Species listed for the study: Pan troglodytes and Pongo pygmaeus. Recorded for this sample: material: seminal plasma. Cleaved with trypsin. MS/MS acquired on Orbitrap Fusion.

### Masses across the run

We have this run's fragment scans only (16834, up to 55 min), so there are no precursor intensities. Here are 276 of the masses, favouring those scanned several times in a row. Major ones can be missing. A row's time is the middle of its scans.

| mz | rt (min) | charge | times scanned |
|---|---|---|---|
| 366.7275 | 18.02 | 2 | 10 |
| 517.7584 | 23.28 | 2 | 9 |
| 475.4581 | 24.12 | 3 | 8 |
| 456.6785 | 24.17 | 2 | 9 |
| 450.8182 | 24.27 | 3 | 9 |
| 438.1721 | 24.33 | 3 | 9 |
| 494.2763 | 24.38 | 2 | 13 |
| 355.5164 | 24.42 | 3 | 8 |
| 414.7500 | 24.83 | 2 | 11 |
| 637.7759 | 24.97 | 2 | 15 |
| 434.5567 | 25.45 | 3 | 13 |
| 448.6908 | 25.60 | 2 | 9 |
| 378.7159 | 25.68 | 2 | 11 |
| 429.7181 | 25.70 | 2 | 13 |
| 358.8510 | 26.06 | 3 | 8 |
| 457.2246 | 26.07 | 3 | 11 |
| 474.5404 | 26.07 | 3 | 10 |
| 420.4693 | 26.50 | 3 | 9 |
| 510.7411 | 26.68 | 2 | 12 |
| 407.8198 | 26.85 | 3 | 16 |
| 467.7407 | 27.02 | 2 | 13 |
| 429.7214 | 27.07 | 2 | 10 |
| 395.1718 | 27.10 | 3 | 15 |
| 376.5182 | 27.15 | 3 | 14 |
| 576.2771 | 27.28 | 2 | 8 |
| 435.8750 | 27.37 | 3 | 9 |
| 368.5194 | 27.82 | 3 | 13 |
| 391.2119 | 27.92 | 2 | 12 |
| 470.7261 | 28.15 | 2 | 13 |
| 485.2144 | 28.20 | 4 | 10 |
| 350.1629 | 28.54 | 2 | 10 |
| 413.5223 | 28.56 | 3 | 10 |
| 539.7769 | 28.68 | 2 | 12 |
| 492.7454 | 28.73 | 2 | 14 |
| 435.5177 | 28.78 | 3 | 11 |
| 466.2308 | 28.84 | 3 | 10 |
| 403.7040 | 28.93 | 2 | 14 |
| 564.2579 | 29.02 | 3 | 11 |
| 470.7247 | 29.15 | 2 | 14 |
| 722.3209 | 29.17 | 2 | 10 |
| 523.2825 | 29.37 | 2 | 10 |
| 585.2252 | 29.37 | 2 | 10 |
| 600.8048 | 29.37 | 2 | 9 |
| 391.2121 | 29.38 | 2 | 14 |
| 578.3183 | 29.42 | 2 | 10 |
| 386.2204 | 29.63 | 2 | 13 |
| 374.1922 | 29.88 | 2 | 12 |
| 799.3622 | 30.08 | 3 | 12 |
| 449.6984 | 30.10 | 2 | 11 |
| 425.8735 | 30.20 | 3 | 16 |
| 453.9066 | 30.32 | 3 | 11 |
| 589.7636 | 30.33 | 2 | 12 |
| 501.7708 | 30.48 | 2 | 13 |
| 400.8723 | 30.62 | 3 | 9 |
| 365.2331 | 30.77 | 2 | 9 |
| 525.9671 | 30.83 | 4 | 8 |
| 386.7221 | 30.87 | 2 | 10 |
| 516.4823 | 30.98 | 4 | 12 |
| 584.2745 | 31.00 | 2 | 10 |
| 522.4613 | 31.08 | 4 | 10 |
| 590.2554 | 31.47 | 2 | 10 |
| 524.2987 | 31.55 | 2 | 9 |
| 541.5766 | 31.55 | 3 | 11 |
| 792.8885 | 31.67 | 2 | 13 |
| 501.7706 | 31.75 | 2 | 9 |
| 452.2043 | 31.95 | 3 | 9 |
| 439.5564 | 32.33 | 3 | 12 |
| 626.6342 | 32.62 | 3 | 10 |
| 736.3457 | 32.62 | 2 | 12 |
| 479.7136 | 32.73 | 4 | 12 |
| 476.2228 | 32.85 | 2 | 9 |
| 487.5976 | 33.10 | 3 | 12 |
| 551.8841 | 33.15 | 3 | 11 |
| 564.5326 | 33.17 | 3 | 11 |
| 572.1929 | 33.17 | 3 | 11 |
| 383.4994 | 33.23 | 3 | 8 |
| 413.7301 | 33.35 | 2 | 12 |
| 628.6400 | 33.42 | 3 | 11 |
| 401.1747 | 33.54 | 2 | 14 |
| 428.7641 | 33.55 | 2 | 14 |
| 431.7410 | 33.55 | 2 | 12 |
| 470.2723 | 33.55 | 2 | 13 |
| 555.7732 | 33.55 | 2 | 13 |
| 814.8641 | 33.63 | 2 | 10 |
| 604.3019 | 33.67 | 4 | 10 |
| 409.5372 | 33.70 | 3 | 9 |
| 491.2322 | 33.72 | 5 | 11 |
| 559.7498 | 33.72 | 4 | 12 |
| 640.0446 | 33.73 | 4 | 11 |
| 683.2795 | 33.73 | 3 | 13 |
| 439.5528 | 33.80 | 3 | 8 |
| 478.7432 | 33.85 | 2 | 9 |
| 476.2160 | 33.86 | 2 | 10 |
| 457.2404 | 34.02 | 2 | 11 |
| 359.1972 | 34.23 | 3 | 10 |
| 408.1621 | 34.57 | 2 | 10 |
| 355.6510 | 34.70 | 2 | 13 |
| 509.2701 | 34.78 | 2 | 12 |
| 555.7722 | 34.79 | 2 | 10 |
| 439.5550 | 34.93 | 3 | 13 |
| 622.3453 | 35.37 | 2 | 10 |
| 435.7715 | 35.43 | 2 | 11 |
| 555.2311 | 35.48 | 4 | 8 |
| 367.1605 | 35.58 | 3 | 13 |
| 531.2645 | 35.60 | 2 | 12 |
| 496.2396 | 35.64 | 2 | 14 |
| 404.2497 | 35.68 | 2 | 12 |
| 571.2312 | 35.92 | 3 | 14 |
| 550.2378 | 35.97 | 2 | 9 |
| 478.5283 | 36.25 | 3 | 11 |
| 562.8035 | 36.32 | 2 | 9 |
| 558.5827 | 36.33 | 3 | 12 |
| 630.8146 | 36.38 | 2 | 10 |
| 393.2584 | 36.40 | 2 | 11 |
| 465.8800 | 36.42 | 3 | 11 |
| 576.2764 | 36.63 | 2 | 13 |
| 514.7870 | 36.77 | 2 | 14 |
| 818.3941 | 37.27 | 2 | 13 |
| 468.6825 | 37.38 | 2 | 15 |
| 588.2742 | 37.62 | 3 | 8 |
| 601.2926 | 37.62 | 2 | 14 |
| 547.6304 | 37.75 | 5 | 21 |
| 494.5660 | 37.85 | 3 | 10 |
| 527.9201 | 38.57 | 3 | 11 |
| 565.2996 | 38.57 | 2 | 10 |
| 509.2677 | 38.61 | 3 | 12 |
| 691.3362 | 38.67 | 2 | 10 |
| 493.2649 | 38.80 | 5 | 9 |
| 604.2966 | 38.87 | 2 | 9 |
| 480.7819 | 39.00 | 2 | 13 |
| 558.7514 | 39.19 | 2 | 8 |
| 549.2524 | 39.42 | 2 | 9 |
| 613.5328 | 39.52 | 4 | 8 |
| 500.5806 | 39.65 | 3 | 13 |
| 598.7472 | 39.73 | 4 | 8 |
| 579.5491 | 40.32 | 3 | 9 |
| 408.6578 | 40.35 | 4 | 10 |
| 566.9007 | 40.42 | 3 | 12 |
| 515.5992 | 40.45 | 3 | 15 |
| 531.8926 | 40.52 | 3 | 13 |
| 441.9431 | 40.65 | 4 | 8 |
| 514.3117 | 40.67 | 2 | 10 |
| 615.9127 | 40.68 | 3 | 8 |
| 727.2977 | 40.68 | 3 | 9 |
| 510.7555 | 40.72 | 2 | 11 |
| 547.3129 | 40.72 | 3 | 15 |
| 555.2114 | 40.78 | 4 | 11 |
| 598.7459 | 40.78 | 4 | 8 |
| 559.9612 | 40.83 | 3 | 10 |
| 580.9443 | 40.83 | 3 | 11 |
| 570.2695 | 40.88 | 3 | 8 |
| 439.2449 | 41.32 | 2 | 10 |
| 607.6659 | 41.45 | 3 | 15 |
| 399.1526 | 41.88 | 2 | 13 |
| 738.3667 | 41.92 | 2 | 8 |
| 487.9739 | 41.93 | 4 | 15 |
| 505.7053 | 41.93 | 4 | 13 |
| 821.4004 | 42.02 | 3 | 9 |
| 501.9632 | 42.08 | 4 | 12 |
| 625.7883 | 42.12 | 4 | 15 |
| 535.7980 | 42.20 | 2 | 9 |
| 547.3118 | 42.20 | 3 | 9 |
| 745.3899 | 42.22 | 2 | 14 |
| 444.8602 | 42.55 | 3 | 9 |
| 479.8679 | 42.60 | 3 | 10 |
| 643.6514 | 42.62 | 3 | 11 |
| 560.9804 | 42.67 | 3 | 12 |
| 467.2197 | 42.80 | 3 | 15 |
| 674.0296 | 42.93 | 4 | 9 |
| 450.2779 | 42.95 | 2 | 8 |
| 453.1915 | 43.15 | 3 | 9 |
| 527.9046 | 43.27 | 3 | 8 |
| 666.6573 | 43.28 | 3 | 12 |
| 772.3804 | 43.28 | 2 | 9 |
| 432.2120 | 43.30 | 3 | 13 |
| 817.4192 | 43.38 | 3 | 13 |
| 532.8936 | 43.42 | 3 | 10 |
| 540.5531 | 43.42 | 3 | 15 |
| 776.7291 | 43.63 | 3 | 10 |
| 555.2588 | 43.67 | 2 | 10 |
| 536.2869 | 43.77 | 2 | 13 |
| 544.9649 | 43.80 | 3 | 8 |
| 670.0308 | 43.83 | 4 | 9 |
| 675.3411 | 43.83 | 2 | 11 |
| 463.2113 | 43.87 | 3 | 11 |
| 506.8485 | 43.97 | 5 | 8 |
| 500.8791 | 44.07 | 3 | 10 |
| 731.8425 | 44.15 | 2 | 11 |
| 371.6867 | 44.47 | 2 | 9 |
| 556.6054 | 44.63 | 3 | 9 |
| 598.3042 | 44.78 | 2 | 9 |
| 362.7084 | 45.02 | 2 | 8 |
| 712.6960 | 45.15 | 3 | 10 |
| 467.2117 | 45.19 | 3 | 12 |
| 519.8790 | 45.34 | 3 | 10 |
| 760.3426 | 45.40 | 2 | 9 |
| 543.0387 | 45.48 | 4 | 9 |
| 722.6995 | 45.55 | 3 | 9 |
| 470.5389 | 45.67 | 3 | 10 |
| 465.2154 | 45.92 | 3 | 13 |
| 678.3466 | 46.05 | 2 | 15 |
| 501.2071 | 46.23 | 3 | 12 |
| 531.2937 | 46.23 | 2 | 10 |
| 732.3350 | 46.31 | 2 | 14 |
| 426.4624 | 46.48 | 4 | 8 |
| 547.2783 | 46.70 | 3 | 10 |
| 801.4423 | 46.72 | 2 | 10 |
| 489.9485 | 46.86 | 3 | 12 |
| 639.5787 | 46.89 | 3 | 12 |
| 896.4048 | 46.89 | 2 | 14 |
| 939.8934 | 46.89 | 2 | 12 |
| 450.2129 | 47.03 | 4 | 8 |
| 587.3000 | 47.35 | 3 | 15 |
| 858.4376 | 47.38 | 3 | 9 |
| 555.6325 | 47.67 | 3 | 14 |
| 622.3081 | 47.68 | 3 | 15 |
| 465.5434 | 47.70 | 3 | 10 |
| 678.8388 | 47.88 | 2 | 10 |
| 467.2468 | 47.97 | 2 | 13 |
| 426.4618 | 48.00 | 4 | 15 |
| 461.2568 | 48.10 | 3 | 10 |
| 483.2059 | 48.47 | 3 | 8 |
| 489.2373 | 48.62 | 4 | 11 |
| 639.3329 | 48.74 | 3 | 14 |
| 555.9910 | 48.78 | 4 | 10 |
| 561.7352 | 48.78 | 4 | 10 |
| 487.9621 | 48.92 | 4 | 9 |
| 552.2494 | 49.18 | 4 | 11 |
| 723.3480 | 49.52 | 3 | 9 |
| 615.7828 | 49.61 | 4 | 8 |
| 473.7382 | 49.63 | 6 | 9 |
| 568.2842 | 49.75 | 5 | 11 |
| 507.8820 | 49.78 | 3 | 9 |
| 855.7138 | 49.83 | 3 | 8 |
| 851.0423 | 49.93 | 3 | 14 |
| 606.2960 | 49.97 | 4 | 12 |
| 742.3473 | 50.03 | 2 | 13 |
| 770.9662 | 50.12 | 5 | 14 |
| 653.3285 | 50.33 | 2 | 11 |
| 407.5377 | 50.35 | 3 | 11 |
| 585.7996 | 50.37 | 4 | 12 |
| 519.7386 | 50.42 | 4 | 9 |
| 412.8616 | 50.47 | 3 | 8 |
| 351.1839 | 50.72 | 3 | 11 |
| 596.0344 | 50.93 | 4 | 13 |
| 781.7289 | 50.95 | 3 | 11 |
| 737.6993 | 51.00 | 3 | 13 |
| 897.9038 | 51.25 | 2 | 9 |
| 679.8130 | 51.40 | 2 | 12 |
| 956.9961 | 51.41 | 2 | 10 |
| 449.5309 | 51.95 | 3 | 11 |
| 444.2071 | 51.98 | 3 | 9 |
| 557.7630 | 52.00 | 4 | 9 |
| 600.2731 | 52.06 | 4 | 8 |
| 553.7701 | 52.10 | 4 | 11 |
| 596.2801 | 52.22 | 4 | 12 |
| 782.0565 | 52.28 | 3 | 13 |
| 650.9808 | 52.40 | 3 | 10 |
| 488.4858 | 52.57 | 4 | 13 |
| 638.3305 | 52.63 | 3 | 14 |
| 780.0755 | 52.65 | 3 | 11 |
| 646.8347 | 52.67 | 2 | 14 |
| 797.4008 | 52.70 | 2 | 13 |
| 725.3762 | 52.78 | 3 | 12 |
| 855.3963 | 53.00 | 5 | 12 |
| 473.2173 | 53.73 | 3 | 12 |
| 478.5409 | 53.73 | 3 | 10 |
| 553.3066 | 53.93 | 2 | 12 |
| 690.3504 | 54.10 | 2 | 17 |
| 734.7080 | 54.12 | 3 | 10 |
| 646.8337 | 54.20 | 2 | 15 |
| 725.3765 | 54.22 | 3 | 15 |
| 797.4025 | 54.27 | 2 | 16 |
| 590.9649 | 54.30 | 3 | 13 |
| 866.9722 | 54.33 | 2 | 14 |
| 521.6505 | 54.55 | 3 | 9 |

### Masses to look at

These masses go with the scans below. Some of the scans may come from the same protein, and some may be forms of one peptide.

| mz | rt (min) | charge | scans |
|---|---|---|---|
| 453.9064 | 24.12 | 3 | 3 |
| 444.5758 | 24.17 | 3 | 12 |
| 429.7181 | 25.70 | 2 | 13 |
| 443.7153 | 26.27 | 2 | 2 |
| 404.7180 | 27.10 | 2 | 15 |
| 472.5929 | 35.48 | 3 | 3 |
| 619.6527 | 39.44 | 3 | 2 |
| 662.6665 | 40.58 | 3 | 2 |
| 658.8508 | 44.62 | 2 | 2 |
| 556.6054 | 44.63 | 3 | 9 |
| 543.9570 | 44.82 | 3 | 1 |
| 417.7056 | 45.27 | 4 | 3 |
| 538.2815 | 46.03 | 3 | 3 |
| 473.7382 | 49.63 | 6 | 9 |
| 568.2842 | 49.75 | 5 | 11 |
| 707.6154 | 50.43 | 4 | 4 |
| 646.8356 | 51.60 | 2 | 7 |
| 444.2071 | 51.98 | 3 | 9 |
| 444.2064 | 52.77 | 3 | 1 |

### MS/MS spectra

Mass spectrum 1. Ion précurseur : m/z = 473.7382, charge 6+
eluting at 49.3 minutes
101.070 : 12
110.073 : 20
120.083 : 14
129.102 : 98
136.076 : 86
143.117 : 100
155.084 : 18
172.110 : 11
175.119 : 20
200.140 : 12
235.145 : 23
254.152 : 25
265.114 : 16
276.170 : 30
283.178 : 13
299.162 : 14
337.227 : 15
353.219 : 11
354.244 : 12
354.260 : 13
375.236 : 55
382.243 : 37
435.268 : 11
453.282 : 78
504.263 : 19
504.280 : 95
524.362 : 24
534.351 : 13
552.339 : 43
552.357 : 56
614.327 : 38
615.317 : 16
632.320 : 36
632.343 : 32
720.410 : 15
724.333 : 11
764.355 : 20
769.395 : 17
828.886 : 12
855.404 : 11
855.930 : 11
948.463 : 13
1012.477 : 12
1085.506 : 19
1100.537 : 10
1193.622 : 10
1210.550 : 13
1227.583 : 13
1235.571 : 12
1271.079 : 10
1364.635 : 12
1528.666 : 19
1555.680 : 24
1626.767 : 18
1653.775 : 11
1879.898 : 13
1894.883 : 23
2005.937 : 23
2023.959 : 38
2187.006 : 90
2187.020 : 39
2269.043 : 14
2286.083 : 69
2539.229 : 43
Peak assignments: no assignments
Peptide call: no reliable match

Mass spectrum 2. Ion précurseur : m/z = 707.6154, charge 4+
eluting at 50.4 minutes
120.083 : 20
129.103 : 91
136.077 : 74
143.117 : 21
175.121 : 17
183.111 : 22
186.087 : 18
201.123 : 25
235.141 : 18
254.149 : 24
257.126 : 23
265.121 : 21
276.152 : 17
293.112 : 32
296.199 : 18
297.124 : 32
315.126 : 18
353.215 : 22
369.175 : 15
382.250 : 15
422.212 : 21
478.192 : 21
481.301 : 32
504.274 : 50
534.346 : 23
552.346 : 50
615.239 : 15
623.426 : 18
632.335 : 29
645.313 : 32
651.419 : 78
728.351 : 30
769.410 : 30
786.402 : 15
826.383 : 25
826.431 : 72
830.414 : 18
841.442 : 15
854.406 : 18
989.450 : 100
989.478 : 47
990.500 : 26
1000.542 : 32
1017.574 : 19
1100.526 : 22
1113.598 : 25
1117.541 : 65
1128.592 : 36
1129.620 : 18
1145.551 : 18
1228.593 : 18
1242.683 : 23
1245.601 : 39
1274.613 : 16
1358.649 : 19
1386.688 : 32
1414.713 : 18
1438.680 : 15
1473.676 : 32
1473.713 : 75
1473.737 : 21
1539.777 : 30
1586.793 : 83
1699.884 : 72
Peak assignments: {"y13": 1586.793, "b7": 651.419, "y12": 1473.713, "Imm-Y": 136.077, "y7": 826.431, "y14": 1699.884, "y9": 1117.541, "b6": 552.346, "y4": 504.274, "y8": 989.478, "y10": 1245.601, "b11": 1128.592, "b10": 1000.542, "internal-YE": 293.112, "y6": 769.410, "y12-H2O++": 728.351, "y5": 632.335, "internal-VT": 201.123, "internal-PGV": 254.149, "internal-QQ": 257.126, "b6-H2O": 534.346, "internal-VT-H2O": 183.111, "internal-PGVV": 353.215, "y9-NH3": 1100.526, "a2": 143.117, "internal-YEGQ": 478.192, "internal-GQ": 186.087, "a7": 623.426, "y10-NH3": 1228.593, "y1": 175.121, "y14-H2O++": 841.442}
Peptide call: GLKPGVVYEGQLIS[Formyl]IQQYGHQEVTR - fairly high
Protein: Fibronectin (FN1, A0A6D2WFV4)

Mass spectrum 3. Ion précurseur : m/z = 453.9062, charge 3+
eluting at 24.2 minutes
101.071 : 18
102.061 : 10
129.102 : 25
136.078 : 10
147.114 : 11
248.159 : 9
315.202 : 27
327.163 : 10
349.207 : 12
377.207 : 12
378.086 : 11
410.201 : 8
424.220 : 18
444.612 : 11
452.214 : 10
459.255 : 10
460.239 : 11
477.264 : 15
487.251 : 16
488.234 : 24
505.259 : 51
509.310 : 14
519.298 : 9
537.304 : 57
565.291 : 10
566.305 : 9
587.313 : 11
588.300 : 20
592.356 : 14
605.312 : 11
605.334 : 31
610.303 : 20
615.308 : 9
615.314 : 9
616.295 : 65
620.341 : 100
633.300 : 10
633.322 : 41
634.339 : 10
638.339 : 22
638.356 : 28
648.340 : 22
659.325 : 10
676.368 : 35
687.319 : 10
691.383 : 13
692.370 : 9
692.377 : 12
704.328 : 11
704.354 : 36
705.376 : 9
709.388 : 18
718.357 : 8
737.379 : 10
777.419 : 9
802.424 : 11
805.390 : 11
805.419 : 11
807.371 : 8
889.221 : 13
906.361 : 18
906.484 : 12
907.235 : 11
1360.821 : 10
Peak assignments: {"y5-NH3": 616.295, "b5-H2O": 537.304, "y4": 505.259, "y5": 633.322, "y6": 704.354, "b6-H2O": 638.356, "y1-H2O": 129.102, "y4-NH3": 488.234, "b4-H2O": 424.220, "Imm-Q": 101.071, "b7-H2O": 709.388, "y4-H2O": 487.251, "y3": 377.207, "y7": 805.419, "y1": 147.114, "y6-NH3": 687.319, "b3-H2O": 327.163, "y2": 248.159, "y5-H2O": 615.308}
Peptide call: ESKPLTAQQT[Formyl]TK - medium; alternatively ESKPLTAQQTT[Formyl]K - very low
Protein: Fibronectin (FN1, A0A6D2WFV4)

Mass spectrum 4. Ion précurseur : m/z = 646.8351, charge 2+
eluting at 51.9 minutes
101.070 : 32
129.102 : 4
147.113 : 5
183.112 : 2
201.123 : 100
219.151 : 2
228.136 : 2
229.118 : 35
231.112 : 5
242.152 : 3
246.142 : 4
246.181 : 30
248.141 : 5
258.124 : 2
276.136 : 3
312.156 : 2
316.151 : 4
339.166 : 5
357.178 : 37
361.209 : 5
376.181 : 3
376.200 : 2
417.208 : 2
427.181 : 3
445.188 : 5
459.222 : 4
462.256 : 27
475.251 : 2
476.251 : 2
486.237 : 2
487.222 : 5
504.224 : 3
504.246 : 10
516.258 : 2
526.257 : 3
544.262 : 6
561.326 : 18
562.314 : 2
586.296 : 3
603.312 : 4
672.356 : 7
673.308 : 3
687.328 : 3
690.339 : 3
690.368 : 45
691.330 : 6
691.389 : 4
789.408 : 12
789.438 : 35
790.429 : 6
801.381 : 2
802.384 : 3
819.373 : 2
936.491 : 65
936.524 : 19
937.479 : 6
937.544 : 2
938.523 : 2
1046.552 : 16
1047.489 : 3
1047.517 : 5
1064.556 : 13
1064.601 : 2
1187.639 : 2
Peak assignments: {"a2": 201.123, "y8": 936.491, "y6": 690.368, "b3": 357.178, "b2": 229.118, "y7": 789.438, "Imm-Q": 101.070, "y2": 246.181, "y4": 462.256, "y5": 561.326, "y9-H2O": 1046.552, "y9": 1064.556, "b4": 504.246, "y6-H2O": 672.356, "b3-H2O": 339.166, "y1": 147.113, "b4-NH3": 487.222, "y3": 361.209, "internal-QF-CO": 248.141, "internal-VTD": 316.151, "b5": 603.312, "y1-H2O": 129.102, "internal-LQ": 242.152, "internal-QF": 276.136, "b9": 1047.489, "b5-NH3": 586.296, "b4-H2O": 486.237, "a4": 476.251}
Peptide call: DLQFVEVTDVK - high
Protein: Fibronectin (FN1, A0A6D2WFV4)

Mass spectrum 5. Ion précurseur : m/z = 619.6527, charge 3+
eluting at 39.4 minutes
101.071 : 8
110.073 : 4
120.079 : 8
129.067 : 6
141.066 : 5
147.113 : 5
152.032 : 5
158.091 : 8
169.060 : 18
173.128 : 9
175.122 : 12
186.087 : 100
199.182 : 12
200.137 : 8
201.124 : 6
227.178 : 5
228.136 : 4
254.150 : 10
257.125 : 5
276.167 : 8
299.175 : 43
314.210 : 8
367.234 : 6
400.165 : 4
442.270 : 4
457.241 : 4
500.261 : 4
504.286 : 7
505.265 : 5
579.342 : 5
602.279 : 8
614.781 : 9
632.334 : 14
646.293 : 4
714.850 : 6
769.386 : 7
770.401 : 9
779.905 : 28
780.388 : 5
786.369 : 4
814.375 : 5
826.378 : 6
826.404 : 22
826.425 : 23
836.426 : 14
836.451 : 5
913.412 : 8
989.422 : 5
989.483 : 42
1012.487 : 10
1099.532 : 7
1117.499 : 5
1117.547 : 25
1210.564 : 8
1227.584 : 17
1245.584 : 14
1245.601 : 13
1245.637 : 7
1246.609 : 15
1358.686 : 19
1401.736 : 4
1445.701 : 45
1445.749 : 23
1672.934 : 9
Relative to scan 2, the neutral mass is about 970.50 Da lighter. The peaks in common include scan 2's y4, y5, y7, y8, y9 and y10.
Peak assignments: {"b2": 186.087, "y12": 1445.701, "b3": 299.175, "y8": 989.483, "y13++": 779.905, "y9": 1117.547, "y7": 826.425, "y11": 1358.686, "b2-NH3": 169.060, "y10-H2O": 1227.584, "y10 isotope": 1246.609, "y5": 632.334, "y10": 1245.601, "internal-LI-CO": 199.182, "y10-NH3++": 614.781, "internal-IS-CO": 173.128, "internal-LIS": 314.210, "a2": 158.091, "y2": 276.167, "Imm-Q": 101.071, "y4": 504.286, "y6": 769.386, "y9-H2O": 1099.532, "internal-IS": 201.124, "y12-NH3++": 714.850, "y14++": 836.451, "internal-QQ": 257.125, "internal-LI": 227.178, "Imm-H": 110.073, "internal-QLIS": 442.270, "internal-SIQQ": 457.241}
Peptide call: GQLISIQQYGHQEVTR - high
Protein: Fibronectin (FN1, A0A6D2WFV4)

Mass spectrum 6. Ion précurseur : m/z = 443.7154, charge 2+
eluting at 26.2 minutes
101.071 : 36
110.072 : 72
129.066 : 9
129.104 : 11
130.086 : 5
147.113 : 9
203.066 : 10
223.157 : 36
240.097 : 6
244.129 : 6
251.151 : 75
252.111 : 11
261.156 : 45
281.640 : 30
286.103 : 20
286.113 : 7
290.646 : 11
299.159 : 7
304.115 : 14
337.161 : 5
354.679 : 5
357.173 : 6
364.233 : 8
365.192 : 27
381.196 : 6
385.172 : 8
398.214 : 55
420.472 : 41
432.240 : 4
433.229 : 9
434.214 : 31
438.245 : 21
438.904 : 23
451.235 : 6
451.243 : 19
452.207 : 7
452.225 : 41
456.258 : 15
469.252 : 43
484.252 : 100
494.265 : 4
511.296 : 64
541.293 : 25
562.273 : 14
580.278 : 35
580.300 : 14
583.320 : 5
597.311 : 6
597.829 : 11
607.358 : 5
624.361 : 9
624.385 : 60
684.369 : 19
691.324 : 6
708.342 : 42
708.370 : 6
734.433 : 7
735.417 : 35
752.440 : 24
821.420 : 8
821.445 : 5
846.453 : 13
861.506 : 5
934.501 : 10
Peak assignments: {"y4": 484.252, "b3-H2O": 286.103, "y6": 684.369, "b3": 304.115, "b2": 203.066, "b4-H2O": 385.172, "y5": 583.320}
Peptide call: SDTVPS[Formyl]PR - very low
Protein: Fibronectin (FN1, A0A6D2WFV4), if the peptide is right

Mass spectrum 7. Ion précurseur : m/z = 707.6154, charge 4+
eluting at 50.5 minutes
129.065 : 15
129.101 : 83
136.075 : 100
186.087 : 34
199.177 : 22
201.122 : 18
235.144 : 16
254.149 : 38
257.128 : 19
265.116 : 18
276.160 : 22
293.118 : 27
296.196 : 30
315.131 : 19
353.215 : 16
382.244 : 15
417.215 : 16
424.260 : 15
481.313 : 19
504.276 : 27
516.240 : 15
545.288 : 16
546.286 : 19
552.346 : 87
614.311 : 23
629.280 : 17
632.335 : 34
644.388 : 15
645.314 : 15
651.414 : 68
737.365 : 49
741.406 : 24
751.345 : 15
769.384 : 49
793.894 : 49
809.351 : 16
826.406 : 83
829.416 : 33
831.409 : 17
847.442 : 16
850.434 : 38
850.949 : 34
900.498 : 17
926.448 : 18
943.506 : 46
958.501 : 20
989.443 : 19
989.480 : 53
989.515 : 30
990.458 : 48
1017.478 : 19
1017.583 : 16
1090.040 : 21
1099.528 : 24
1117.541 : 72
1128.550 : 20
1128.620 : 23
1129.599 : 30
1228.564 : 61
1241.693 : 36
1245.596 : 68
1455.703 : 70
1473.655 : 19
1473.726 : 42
The same precursor as scan 2 and at about the same time. Shared peaks include scan 2's b6, b7, y4, y5, y8, y9, y10 and y12.
Peak assignments: {"Imm-Y": 136.075, "b6": 552.346, "y7": 826.406, "y9": 1117.541, "y12-H2O": 1455.703, "b7": 651.414, "y10": 1245.596, "y10-NH3": 1228.564, "y8": 989.480, "y12++": 737.365, "y6": 769.384, "y13++": 793.894, "b9": 943.506, "y12": 1473.726, "internal-PGV": 254.149, "y14++": 850.434, "b12": 1241.693, "y5": 632.335, "internal-GQ": 186.087, "y4": 504.276, "y9-H2O": 1099.528, "b11": 1128.620, "internal-EGQ": 315.131, "internal-VT": 201.122, "internal-PGVV": 353.215, "internal-KPGV": 382.244}
Peptide call: GLKPGVVYEGQLIS[Formyl]IQQYGHQEVTR - fairly high
Protein: Fibronectin (FN1, A0A6D2WFV4)

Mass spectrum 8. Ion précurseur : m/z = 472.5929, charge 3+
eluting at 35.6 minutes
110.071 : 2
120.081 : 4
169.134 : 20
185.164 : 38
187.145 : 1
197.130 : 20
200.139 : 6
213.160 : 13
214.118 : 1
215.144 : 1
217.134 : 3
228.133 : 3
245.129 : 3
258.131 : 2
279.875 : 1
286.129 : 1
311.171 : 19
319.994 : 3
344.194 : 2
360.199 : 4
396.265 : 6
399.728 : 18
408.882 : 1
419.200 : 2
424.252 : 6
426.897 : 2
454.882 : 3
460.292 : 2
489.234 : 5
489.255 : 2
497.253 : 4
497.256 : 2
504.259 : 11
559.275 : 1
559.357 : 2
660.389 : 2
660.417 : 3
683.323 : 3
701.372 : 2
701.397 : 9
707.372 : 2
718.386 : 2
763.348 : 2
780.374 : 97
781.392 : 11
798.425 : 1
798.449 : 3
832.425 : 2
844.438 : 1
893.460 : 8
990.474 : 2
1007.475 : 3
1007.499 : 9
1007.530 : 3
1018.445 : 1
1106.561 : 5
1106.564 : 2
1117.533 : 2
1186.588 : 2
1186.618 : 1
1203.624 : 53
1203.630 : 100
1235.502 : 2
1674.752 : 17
Peak assignments: {"y7": 780.374, "y11": 1203.624, "a2": 185.164, "internal-PV-CO": 169.134, "internal-PV": 197.130, "internal-PVN": 311.171, "b2": 213.160, "y9++": 504.259, "y9": 1007.499, "y8": 893.460, "internal-IPVN": 424.252, "internal-NL-CO": 200.139, "y3": 360.199, "y6": 683.323, "internal-NL": 228.133, "y10": 1106.564, "y7-NH3": 763.348, "y11-NH3": 1186.588, "y9-NH3": 990.474, "y4": 497.256, "Imm-H": 110.071, "internal-VN": 214.118}
Peptide call: VIPVNLPGEHGQR - high
Protein: Fibronectin (FN1, A0A6D2WFV4)

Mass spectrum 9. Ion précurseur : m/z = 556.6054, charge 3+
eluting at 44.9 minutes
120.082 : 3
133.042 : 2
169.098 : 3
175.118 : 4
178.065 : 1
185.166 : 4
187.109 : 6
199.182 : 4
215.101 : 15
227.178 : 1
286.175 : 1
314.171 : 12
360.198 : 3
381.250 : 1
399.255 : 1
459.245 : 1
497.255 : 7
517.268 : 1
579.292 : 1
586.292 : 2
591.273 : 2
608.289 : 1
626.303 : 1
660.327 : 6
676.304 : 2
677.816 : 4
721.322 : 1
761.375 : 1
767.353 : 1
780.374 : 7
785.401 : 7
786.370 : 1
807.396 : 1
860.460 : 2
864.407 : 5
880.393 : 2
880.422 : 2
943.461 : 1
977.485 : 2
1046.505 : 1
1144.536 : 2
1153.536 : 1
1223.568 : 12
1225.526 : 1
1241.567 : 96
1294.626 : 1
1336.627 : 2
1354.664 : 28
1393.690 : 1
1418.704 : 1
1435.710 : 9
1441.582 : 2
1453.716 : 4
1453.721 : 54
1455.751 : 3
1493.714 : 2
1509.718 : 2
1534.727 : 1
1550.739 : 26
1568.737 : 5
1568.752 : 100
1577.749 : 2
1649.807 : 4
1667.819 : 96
Peak assignments: no assignments
Peptide call: no peptide assigned

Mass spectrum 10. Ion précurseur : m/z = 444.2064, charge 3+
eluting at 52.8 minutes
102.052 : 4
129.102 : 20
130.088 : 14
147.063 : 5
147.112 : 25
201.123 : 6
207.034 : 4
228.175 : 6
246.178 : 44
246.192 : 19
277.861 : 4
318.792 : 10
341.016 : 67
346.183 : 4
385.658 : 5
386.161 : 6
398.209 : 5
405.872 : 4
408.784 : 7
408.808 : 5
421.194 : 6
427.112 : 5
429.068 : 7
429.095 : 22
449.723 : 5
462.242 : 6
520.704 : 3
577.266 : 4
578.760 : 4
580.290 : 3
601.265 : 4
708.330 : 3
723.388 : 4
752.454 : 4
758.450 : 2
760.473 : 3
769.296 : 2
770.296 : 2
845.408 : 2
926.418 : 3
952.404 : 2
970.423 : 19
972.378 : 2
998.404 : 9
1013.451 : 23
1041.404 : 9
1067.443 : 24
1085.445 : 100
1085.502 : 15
Peak assignments: no assignments
Peptide call: no peptide assigned

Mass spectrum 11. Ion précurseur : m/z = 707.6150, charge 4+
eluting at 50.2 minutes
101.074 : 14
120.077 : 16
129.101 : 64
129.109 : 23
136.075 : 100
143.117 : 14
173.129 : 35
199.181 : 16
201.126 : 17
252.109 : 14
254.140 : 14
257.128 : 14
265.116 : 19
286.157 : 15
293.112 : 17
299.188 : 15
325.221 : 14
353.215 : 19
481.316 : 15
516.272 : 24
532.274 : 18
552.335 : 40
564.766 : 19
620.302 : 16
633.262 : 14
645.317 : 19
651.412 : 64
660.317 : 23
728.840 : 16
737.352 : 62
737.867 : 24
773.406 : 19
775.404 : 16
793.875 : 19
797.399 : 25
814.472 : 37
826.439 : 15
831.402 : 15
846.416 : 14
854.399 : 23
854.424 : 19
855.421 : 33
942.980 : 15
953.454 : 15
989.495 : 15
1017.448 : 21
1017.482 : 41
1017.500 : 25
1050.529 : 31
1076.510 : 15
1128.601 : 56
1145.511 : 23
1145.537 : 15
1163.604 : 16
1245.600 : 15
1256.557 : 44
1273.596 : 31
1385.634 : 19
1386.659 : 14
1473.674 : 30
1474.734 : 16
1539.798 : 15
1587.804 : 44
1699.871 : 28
Same precursor as scan 2 and at about the same time. A modification may sit on another residue here, which would move the fragments between the two sites. The peaks in common include scan 2's b7, b11 and y14.
Peak assignments: {"Imm-Y": 136.075, "b7": 651.412, "y12++": 737.352, "b11": 1128.601, "y10-NH3": 1256.557, "y8": 1017.482, "b8": 814.472, "y10": 1273.596, "y14": 1699.871, "y6": 797.399, "y9-NH3++": 564.766, "internal-YE-CO": 265.116, "internal-PGVV": 353.215, "y7": 854.424, "y4": 532.274, "internal-YE": 293.112, "y12-NH3++": 728.840, "y2-H2O": 286.157, "y16++": 942.980, "y9": 1145.537, "a2": 143.117, "y11": 1386.659}
Peptide call: GLKPGVVYEGQLISIQQYGHQEVT[Formyl]R - fairly high
Protein: Fibronectin (FN1, A0A6D2WFV4)

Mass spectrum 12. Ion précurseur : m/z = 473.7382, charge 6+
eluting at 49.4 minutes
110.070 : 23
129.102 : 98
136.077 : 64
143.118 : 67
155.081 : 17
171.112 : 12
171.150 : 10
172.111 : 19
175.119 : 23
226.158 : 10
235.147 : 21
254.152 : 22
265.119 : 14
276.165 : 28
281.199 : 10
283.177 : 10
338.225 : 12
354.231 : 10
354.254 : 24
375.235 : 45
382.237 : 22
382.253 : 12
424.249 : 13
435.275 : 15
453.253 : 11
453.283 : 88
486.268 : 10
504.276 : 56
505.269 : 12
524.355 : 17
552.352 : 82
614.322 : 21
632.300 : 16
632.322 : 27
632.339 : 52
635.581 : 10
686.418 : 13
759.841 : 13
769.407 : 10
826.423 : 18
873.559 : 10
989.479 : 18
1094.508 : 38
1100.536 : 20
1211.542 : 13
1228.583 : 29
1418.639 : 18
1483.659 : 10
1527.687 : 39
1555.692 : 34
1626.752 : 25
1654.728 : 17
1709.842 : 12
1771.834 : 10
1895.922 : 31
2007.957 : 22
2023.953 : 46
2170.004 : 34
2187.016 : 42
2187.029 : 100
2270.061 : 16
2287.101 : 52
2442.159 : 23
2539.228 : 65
Peak assignments: no assignments
Peptide call: not identified

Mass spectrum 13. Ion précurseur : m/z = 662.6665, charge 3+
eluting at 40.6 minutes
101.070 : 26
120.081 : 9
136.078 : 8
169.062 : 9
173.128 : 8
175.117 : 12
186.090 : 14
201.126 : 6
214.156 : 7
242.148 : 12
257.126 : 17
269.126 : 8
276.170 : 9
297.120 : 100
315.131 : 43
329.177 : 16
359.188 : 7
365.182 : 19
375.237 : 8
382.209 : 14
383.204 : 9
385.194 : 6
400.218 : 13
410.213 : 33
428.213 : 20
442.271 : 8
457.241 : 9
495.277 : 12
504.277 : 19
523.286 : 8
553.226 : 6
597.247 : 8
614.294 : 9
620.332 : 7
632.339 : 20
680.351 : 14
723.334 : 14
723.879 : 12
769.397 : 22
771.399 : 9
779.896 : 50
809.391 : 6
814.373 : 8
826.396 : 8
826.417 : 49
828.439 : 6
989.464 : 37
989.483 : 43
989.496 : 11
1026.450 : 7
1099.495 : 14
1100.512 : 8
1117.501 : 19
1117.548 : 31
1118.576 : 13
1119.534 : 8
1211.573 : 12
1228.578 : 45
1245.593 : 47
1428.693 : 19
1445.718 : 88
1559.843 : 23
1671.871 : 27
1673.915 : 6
Compared with scan 5, the neutral mass is about 129.04 Da heavier. Recurring here: that scan's y5, y6, y7, y8, y9, y10, y12 and y13++. Moved by the same mass: scan 5's b2 to 315.131 (b3 here), b3 to 428.213 (b4 here).
Peak assignments: {"b3-H2O": 297.120, "y12": 1445.718, "y13++": 779.896, "y7": 826.417, "y10": 1245.593, "y10-NH3": 1228.578, "y8": 989.483, "b3": 315.131, "y9": 1117.548, "y14": 1671.871, "Imm-Q": 101.070, "y6": 769.397, "y5": 632.339, "b4": 428.213, "y4": 504.277, "y12-NH3": 1428.693, "internal-QQ": 257.126, "internal-GQ": 186.090, "a4": 400.218, "y1": 175.117, "internal-QL": 242.148, "y10-H2O++": 614.294, "y13-NH3++": 771.399, "b2-H2O": 169.062, "y2": 276.170, "internal-SIQQ": 457.241, "y9-NH3": 1100.512, "Imm-Y": 136.078, "y3": 375.237, "b5-H2O": 523.286, "internal-QL-CO": 214.156, "y6++": 385.194, "y7-NH3": 809.391}
Peptide call: EGQLISIQQYGHQEVTR - high
Protein: Fibronectin (FN1, A0A6D2WFV4)

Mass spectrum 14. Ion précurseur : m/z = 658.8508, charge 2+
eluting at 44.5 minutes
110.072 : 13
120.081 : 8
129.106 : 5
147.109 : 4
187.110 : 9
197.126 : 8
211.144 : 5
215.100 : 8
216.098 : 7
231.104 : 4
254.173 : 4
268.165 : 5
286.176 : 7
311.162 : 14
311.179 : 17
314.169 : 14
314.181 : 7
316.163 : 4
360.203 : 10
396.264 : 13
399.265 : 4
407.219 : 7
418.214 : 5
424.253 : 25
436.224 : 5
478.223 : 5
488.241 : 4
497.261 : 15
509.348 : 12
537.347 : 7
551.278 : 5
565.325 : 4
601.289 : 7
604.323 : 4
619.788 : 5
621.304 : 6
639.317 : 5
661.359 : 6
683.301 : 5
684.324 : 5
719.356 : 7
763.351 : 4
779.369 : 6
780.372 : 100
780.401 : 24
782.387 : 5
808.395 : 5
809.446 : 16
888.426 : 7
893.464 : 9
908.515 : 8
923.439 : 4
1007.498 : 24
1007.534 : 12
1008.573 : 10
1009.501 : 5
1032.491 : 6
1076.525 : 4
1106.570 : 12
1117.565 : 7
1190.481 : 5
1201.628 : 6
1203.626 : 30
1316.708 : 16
Compared with scan 8, the neutral mass is about 99.07 Da lighter. Shared peaks include that scan's y3, y4, y7, y8, y9, y10 and y11.
Peak assignments: {"y7": 780.372, "y11": 1203.626, "b4": 424.253, "y9": 1007.498, "p": 1316.708, "y4": 497.261, "a4": 396.264, "Imm-H": 110.072, "y10": 1106.570, "a5": 509.348, "y3": 360.203, "y8": 893.464, "b5": 537.347, "b2": 211.144, "internal-LPG": 268.165, "y7-NH3": 763.351}
Peptide call: IPVNLPGEHGQR - high
Protein: Fibronectin (FN1, A0A6D2WFV4)

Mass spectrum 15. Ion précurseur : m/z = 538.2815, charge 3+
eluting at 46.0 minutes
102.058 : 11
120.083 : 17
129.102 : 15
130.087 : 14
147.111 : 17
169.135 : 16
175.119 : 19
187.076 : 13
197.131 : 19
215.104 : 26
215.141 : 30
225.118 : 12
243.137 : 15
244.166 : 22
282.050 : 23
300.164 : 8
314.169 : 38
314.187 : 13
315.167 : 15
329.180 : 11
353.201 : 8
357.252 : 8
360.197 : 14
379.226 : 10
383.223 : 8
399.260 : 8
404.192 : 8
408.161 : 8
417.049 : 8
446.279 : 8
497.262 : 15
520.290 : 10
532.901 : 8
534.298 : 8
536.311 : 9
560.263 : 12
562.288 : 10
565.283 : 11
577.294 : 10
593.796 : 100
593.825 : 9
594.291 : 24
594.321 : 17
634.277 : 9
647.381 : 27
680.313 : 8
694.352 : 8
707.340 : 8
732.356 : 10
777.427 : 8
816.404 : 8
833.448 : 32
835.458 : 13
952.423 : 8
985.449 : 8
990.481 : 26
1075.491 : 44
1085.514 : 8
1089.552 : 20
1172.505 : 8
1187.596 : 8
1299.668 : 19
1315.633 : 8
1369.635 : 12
Peak assignments: {"y11++": 593.796, "b3": 314.169, "b2": 215.104, "y9": 990.481, "y10": 1089.552, "y12": 1299.668, "y1": 175.119, "y4": 497.262, "y3": 360.197}
Peptide call: VDVIPVN[Ammonia-loss]LPGEHGQR - medium
Protein: Fibronectin (FN1, A0A6D2WFV4), if the peptide is right

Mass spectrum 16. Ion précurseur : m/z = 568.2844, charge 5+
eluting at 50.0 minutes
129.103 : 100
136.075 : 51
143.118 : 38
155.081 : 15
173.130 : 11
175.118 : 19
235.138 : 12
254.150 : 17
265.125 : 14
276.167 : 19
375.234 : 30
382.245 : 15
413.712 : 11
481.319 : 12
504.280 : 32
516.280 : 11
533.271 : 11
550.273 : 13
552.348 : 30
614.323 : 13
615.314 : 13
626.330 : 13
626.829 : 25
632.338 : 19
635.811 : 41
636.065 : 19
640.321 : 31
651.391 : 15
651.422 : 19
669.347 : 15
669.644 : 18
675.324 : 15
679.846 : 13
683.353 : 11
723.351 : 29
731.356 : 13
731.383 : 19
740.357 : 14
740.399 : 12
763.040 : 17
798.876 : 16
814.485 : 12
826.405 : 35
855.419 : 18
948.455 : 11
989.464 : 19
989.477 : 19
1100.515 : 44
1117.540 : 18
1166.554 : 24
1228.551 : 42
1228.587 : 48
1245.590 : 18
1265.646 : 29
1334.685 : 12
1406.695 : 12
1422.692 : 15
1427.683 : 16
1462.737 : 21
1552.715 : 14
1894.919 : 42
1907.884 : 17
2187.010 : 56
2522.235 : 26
Against scan 2, this peptide measures about 9.95 Da heavier. Shared peaks include that scan's b6, b7, y1, y4, y5, y8, y9 and y10.
Peak assignments: {"y18": 2187.010, "Imm-Y": 136.075, "y10-NH3": 1228.587, "y9-NH3": 1100.515, "a2": 143.118, "y7": 826.405, "y4": 504.280, "b12++": 640.321, "y3": 375.234, "b6": 552.348, "y12++": 723.351, "y22-NH3": 2522.235, "b11": 1166.554, "b14-NH3": 1462.737, "b7": 651.422, "b14-H2O++": 731.383, "y1": 175.118, "y5": 632.338, "y8": 989.477, "y2": 276.167, "y9": 1117.540, "y10": 1245.590, "internal-PGV": 254.150, "y12-H2O": 1427.683, "internal-KPGV": 382.245, "internal-PG": 155.081, "y17+++": 675.324, "y9-H2O++": 550.273, "y5-H2O": 614.323, "y5-NH3": 615.314, "y11++": 679.846, "b8": 814.485, "y7++": 413.712, "internal-PGVVY": 516.280, "internal-IQQY": 533.271}
Peptide call: GLKPGVVYEGQLISIQQYGHQEVTR + a calcium ion in place of two protons (+37.947 Da) (site open) - fairly high
Protein: Fibronectin (FN1, A0A6D2WFV4)

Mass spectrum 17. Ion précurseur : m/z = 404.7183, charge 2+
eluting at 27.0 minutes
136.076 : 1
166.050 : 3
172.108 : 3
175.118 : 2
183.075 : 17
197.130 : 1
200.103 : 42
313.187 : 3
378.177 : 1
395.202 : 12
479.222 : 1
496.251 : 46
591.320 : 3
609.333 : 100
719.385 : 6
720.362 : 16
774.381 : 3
Peak assignments: {"y5": 609.333, "y4": 496.251, "b2": 200.103, "b2-NH3": 183.075, "y6-NH3": 720.362, "y3": 395.202, "y6-H2O": 719.385, "b3": 313.187, "y5-H2O": 591.320, "a2": 172.108, "y1": 175.118, "y4-NH3": 479.222, "Imm-Y": 136.076, "y3-NH3": 378.177}
Peptide call: AQITGYR - high
Protein: Fibronectin (FN1, A0A6D2WFV4)

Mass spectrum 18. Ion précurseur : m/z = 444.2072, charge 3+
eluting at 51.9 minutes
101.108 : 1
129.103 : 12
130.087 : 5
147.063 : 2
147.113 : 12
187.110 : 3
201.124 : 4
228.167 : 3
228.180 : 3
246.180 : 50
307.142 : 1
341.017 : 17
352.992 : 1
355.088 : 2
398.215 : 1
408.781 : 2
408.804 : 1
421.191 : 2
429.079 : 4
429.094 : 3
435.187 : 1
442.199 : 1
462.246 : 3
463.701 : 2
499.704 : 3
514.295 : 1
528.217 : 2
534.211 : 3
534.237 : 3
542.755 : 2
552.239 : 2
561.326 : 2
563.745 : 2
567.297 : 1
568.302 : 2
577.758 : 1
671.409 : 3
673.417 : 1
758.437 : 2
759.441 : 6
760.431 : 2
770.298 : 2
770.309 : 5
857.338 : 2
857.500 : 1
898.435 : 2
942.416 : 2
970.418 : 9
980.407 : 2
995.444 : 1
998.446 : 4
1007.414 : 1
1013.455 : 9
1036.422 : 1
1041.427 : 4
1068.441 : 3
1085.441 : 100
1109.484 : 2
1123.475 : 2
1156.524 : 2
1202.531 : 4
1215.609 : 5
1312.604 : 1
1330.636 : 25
Compared with scan 4, this peptide measures about 37.94 Da heavier. Recurring here: scan 4's y1, y2 and y5. Shifted by that mass: that scan's b9 to 1085.441.
Peak assignments: {"b9": 1085.441, "y2": 246.180, "y1-H2O": 129.103, "y1": 147.113, "b8": 970.418, "y1-NH3": 130.087, "y10": 1215.609, "a2": 201.124, "y5": 561.326, "b6": 770.298, "y9-H2O++": 542.755, "Imm-K": 101.108}
Peptide call: DLQFVEVTDVK plus a calcium ion in place of two protons (+37.947 Da), site not determined - fairly high
Protein: Fibronectin (FN1, A0A6D2WFV4)

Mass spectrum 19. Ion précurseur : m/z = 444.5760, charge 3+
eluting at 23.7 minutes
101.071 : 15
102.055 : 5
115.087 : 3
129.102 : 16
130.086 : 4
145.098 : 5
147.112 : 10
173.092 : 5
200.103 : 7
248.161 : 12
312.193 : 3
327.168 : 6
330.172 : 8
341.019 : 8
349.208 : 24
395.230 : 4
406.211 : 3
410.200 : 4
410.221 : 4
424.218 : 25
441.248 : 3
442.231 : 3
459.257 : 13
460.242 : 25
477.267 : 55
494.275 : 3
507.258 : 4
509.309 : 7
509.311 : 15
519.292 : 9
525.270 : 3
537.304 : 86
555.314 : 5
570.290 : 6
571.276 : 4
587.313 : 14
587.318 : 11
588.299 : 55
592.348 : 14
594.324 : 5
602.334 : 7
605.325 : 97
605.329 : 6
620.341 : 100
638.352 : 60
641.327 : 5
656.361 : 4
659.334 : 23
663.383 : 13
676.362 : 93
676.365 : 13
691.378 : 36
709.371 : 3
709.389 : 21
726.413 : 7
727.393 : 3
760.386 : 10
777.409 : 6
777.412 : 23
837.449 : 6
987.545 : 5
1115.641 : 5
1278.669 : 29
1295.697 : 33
Peak assignments: {"y5": 605.325, "y6": 676.362, "b5-H2O": 537.304, "b6-H2O": 638.352, "y5-NH3": 588.299, "y4": 477.267, "y4-NH3": 460.242, "b4-H2O": 424.218, "y3": 349.208, "y6-NH3": 659.334, "b7-H2O": 709.389, "y1-H2O": 129.102, "Imm-Q": 101.071, "y5-H2O": 587.313, "y4-H2O": 459.257, "y2": 248.161, "y7-NH3": 760.386, "y1": 147.112, "y6-NH3++": 330.172, "internal-AQ": 200.103, "y7": 777.409, "b3-H2O": 327.168, "b8-H2O": 837.449, "y10": 1115.641, "b3++": 173.092, "y9": 987.545, "a1": 102.055, "b5": 555.314, "y1-NH3": 130.086, "b6": 656.361, "y9++": 494.275, "b4": 442.231, "b7": 727.393, "internal-PLT": 312.193}
Peptide call: ESKPLTAQQTTK - high
Protein: Fibronectin (FN1, A0A6D2WFV4)

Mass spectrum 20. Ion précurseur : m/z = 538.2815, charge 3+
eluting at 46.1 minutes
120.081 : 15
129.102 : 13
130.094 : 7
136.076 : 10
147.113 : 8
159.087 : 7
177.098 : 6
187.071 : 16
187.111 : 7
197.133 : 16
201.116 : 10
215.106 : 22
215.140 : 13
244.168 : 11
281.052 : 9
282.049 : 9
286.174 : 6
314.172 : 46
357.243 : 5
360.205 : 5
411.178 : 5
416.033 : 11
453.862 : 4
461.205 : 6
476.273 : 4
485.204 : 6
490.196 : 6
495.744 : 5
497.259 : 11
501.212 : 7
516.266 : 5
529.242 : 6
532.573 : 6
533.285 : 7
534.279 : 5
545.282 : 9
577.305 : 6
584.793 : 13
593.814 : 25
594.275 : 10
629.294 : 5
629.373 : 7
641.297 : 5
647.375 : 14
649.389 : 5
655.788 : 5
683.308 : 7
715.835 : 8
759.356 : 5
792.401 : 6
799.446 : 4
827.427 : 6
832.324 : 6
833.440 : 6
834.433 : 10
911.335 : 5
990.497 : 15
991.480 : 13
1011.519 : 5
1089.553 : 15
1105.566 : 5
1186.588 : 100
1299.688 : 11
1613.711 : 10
Peak assignments: {"y11": 1186.588, "b3": 314.172, "y11++": 593.814, "b2": 215.106, "y9": 990.497, "y10": 1089.553, "y11-H2O++": 584.793, "y4": 497.259, "y12": 1299.688, "y10++": 545.282, "a2": 187.111, "a3": 286.174, "y9++": 495.744, "y3": 360.205}
Peptide call: VDVIPVN[Ammonia-loss]LPGEHGQR - medium
Protein: Fibronectin (FN1, A0A6D2WFV4), if the peptide is right

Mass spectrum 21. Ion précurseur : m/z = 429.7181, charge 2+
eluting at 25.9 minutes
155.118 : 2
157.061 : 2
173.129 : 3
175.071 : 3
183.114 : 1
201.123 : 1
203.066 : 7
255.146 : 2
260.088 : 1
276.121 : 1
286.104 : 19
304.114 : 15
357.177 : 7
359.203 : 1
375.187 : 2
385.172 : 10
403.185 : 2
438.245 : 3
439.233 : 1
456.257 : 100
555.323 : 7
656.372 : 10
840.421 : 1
Peak assignments: {"y4": 456.257, "b3-H2O": 286.104, "b3": 304.114, "y6": 656.372, "b4-H2O": 385.172, "y5": 555.323, "b2": 203.066, "internal-TV-CO": 173.129, "y4-H2O": 438.245, "a2": 175.071, "a4": 375.187, "b4": 403.185, "y2-NH3": 255.146, "internal-TV-H2O": 183.114, "internal-TV": 201.123, "y3": 359.203, "y4-NH3": 439.233, "a3": 276.121}
Peptide call: SDTVPSPR - high
Protein: Fibronectin (FN1, A0A6D2WFV4)

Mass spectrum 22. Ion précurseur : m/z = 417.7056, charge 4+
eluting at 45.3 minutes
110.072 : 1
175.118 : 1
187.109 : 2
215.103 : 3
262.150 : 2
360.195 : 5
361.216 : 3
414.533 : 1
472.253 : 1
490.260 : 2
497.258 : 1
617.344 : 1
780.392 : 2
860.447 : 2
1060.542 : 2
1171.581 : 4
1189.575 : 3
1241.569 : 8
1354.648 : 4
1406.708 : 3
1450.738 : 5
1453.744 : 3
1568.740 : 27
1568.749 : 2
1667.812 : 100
Peak assignments: {"p": 1667.812, "y11": 1241.569, "y3": 360.195, "b11": 1171.581, "y12": 1354.648, "y13": 1453.744, "b2": 215.103, "y14": 1568.749, "a2": 187.109, "y1": 175.118, "y4": 497.258, "y11+++": 414.533, "Imm-H": 110.072}
Peptide call: VDVIPVNLPGEHGQR with a calcium ion in place of two protons (+37.947 Da) (unlocalised) - fairly high
Protein: Fibronectin (FN1, A0A6D2WFV4)

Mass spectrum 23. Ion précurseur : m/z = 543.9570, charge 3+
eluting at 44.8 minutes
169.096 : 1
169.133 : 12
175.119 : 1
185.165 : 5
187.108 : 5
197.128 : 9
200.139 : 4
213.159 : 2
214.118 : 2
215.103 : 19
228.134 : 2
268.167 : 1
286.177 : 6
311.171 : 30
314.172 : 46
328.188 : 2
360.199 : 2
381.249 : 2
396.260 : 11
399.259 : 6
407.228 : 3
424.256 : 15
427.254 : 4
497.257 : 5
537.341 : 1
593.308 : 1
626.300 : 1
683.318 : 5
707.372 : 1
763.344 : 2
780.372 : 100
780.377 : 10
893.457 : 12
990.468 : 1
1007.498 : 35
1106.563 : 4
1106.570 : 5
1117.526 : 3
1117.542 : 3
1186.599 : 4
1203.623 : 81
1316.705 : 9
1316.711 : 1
Relative to scan 22, the neutral mass is about 37.94 Da lighter. Recurring here: that scan's b2, y1, y3 and y4. Moved by the same mass: scan 22's y11 to 1203.623, y12 to 1316.705.
Peak assignments: {"y7": 780.372, "y11": 1203.623, "b3": 314.172, "y9": 1007.498, "internal-PVN": 311.171, "b2": 215.103, "internal-IPVN": 424.256, "internal-PV-CO": 169.133, "y8": 893.457, "y12": 1316.705, "internal-PV": 197.128, "a3": 286.177, "a4": 399.259, "a2": 187.108, "y4": 497.257, "internal-VI-CO": 185.165, "y6": 683.318, "y10": 1106.570, "y11-NH3": 1186.599, "b4": 427.254, "internal-NL-CO": 200.139, "internal-DVI": 328.188, "y3": 360.199, "internal-VI": 213.159, "y7-NH3": 763.344, "internal-VN": 214.118, "internal-NL": 228.134, "internal-LPG": 268.167, "y11-H2O++": 593.308, "y1": 175.119, "y9-NH3": 990.468, "y5": 626.300}
Peptide call: VDVIPVNLPGEHGQR - high
Protein: Fibronectin (FN1, A0A6D2WFV4)

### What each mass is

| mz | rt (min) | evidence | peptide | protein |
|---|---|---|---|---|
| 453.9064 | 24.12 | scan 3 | ESKPLTAQQT[Formyl]TK (site uncertain) | FN1 |
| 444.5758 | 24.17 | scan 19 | ESKPLTAQQTTK | FN1 |
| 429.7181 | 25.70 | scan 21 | SDTVPSPR | FN1 |
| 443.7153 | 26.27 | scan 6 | SDTVPS[Formyl]PR (only a guess) | FN1, if the peptide is right |
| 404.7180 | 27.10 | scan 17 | AQITGYR | FN1 |
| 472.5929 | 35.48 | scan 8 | VIPVNLPGEHGQR | FN1 |
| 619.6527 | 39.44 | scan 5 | GQLISIQQYGHQEVTR | FN1 |
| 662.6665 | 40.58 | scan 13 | EGQLISIQQYGHQEVTR | FN1 |
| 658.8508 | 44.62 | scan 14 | IPVNLPGEHGQR | FN1 |
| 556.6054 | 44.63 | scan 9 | unknown | - |
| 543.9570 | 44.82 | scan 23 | VDVIPVNLPGEHGQR | FN1 |
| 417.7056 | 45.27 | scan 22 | VDVIPVNLPGEHGQR and a calcium ion in place of two protons (+37.947 Da), position not fixed by the fragments | FN1 |
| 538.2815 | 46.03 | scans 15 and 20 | VDVIPVN[Ammonia-loss]LPGEHGQR (uncertain) | FN1, if the peptide is right |
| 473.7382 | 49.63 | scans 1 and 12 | unknown | - |
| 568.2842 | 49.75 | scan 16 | GLKPGVVYEGQLISIQQYGHQEVTR and a calcium ion in place of two protons (+37.947 Da), position not fixed by the fragments | FN1 |
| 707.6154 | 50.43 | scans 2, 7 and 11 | GLKPGVVYEGQLIS[Formyl]IQQYGHQEVTR | FN1 |
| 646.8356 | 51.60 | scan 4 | DLQFVEVTDVK | FN1 |
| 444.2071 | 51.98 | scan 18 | DLQFVEVTDVK with a calcium ion in place of two protons (+37.947 Da) (unlocalised) | FN1 |
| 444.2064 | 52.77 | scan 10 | unknown | - |

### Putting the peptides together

- Scans 2, 3, 4, 5, 7, 8, 11, 13, 14, 16, 17, 18, 19, 21, 22 and 23: 10 peptides of Fibronectin (FN1, A0A6D2WFV4). These scans cover residues 670-694, 904-922, 939-953, 985-996 and 1022-1028 of its 2477 residues. Scans 6, 15 and 20 may belong here too.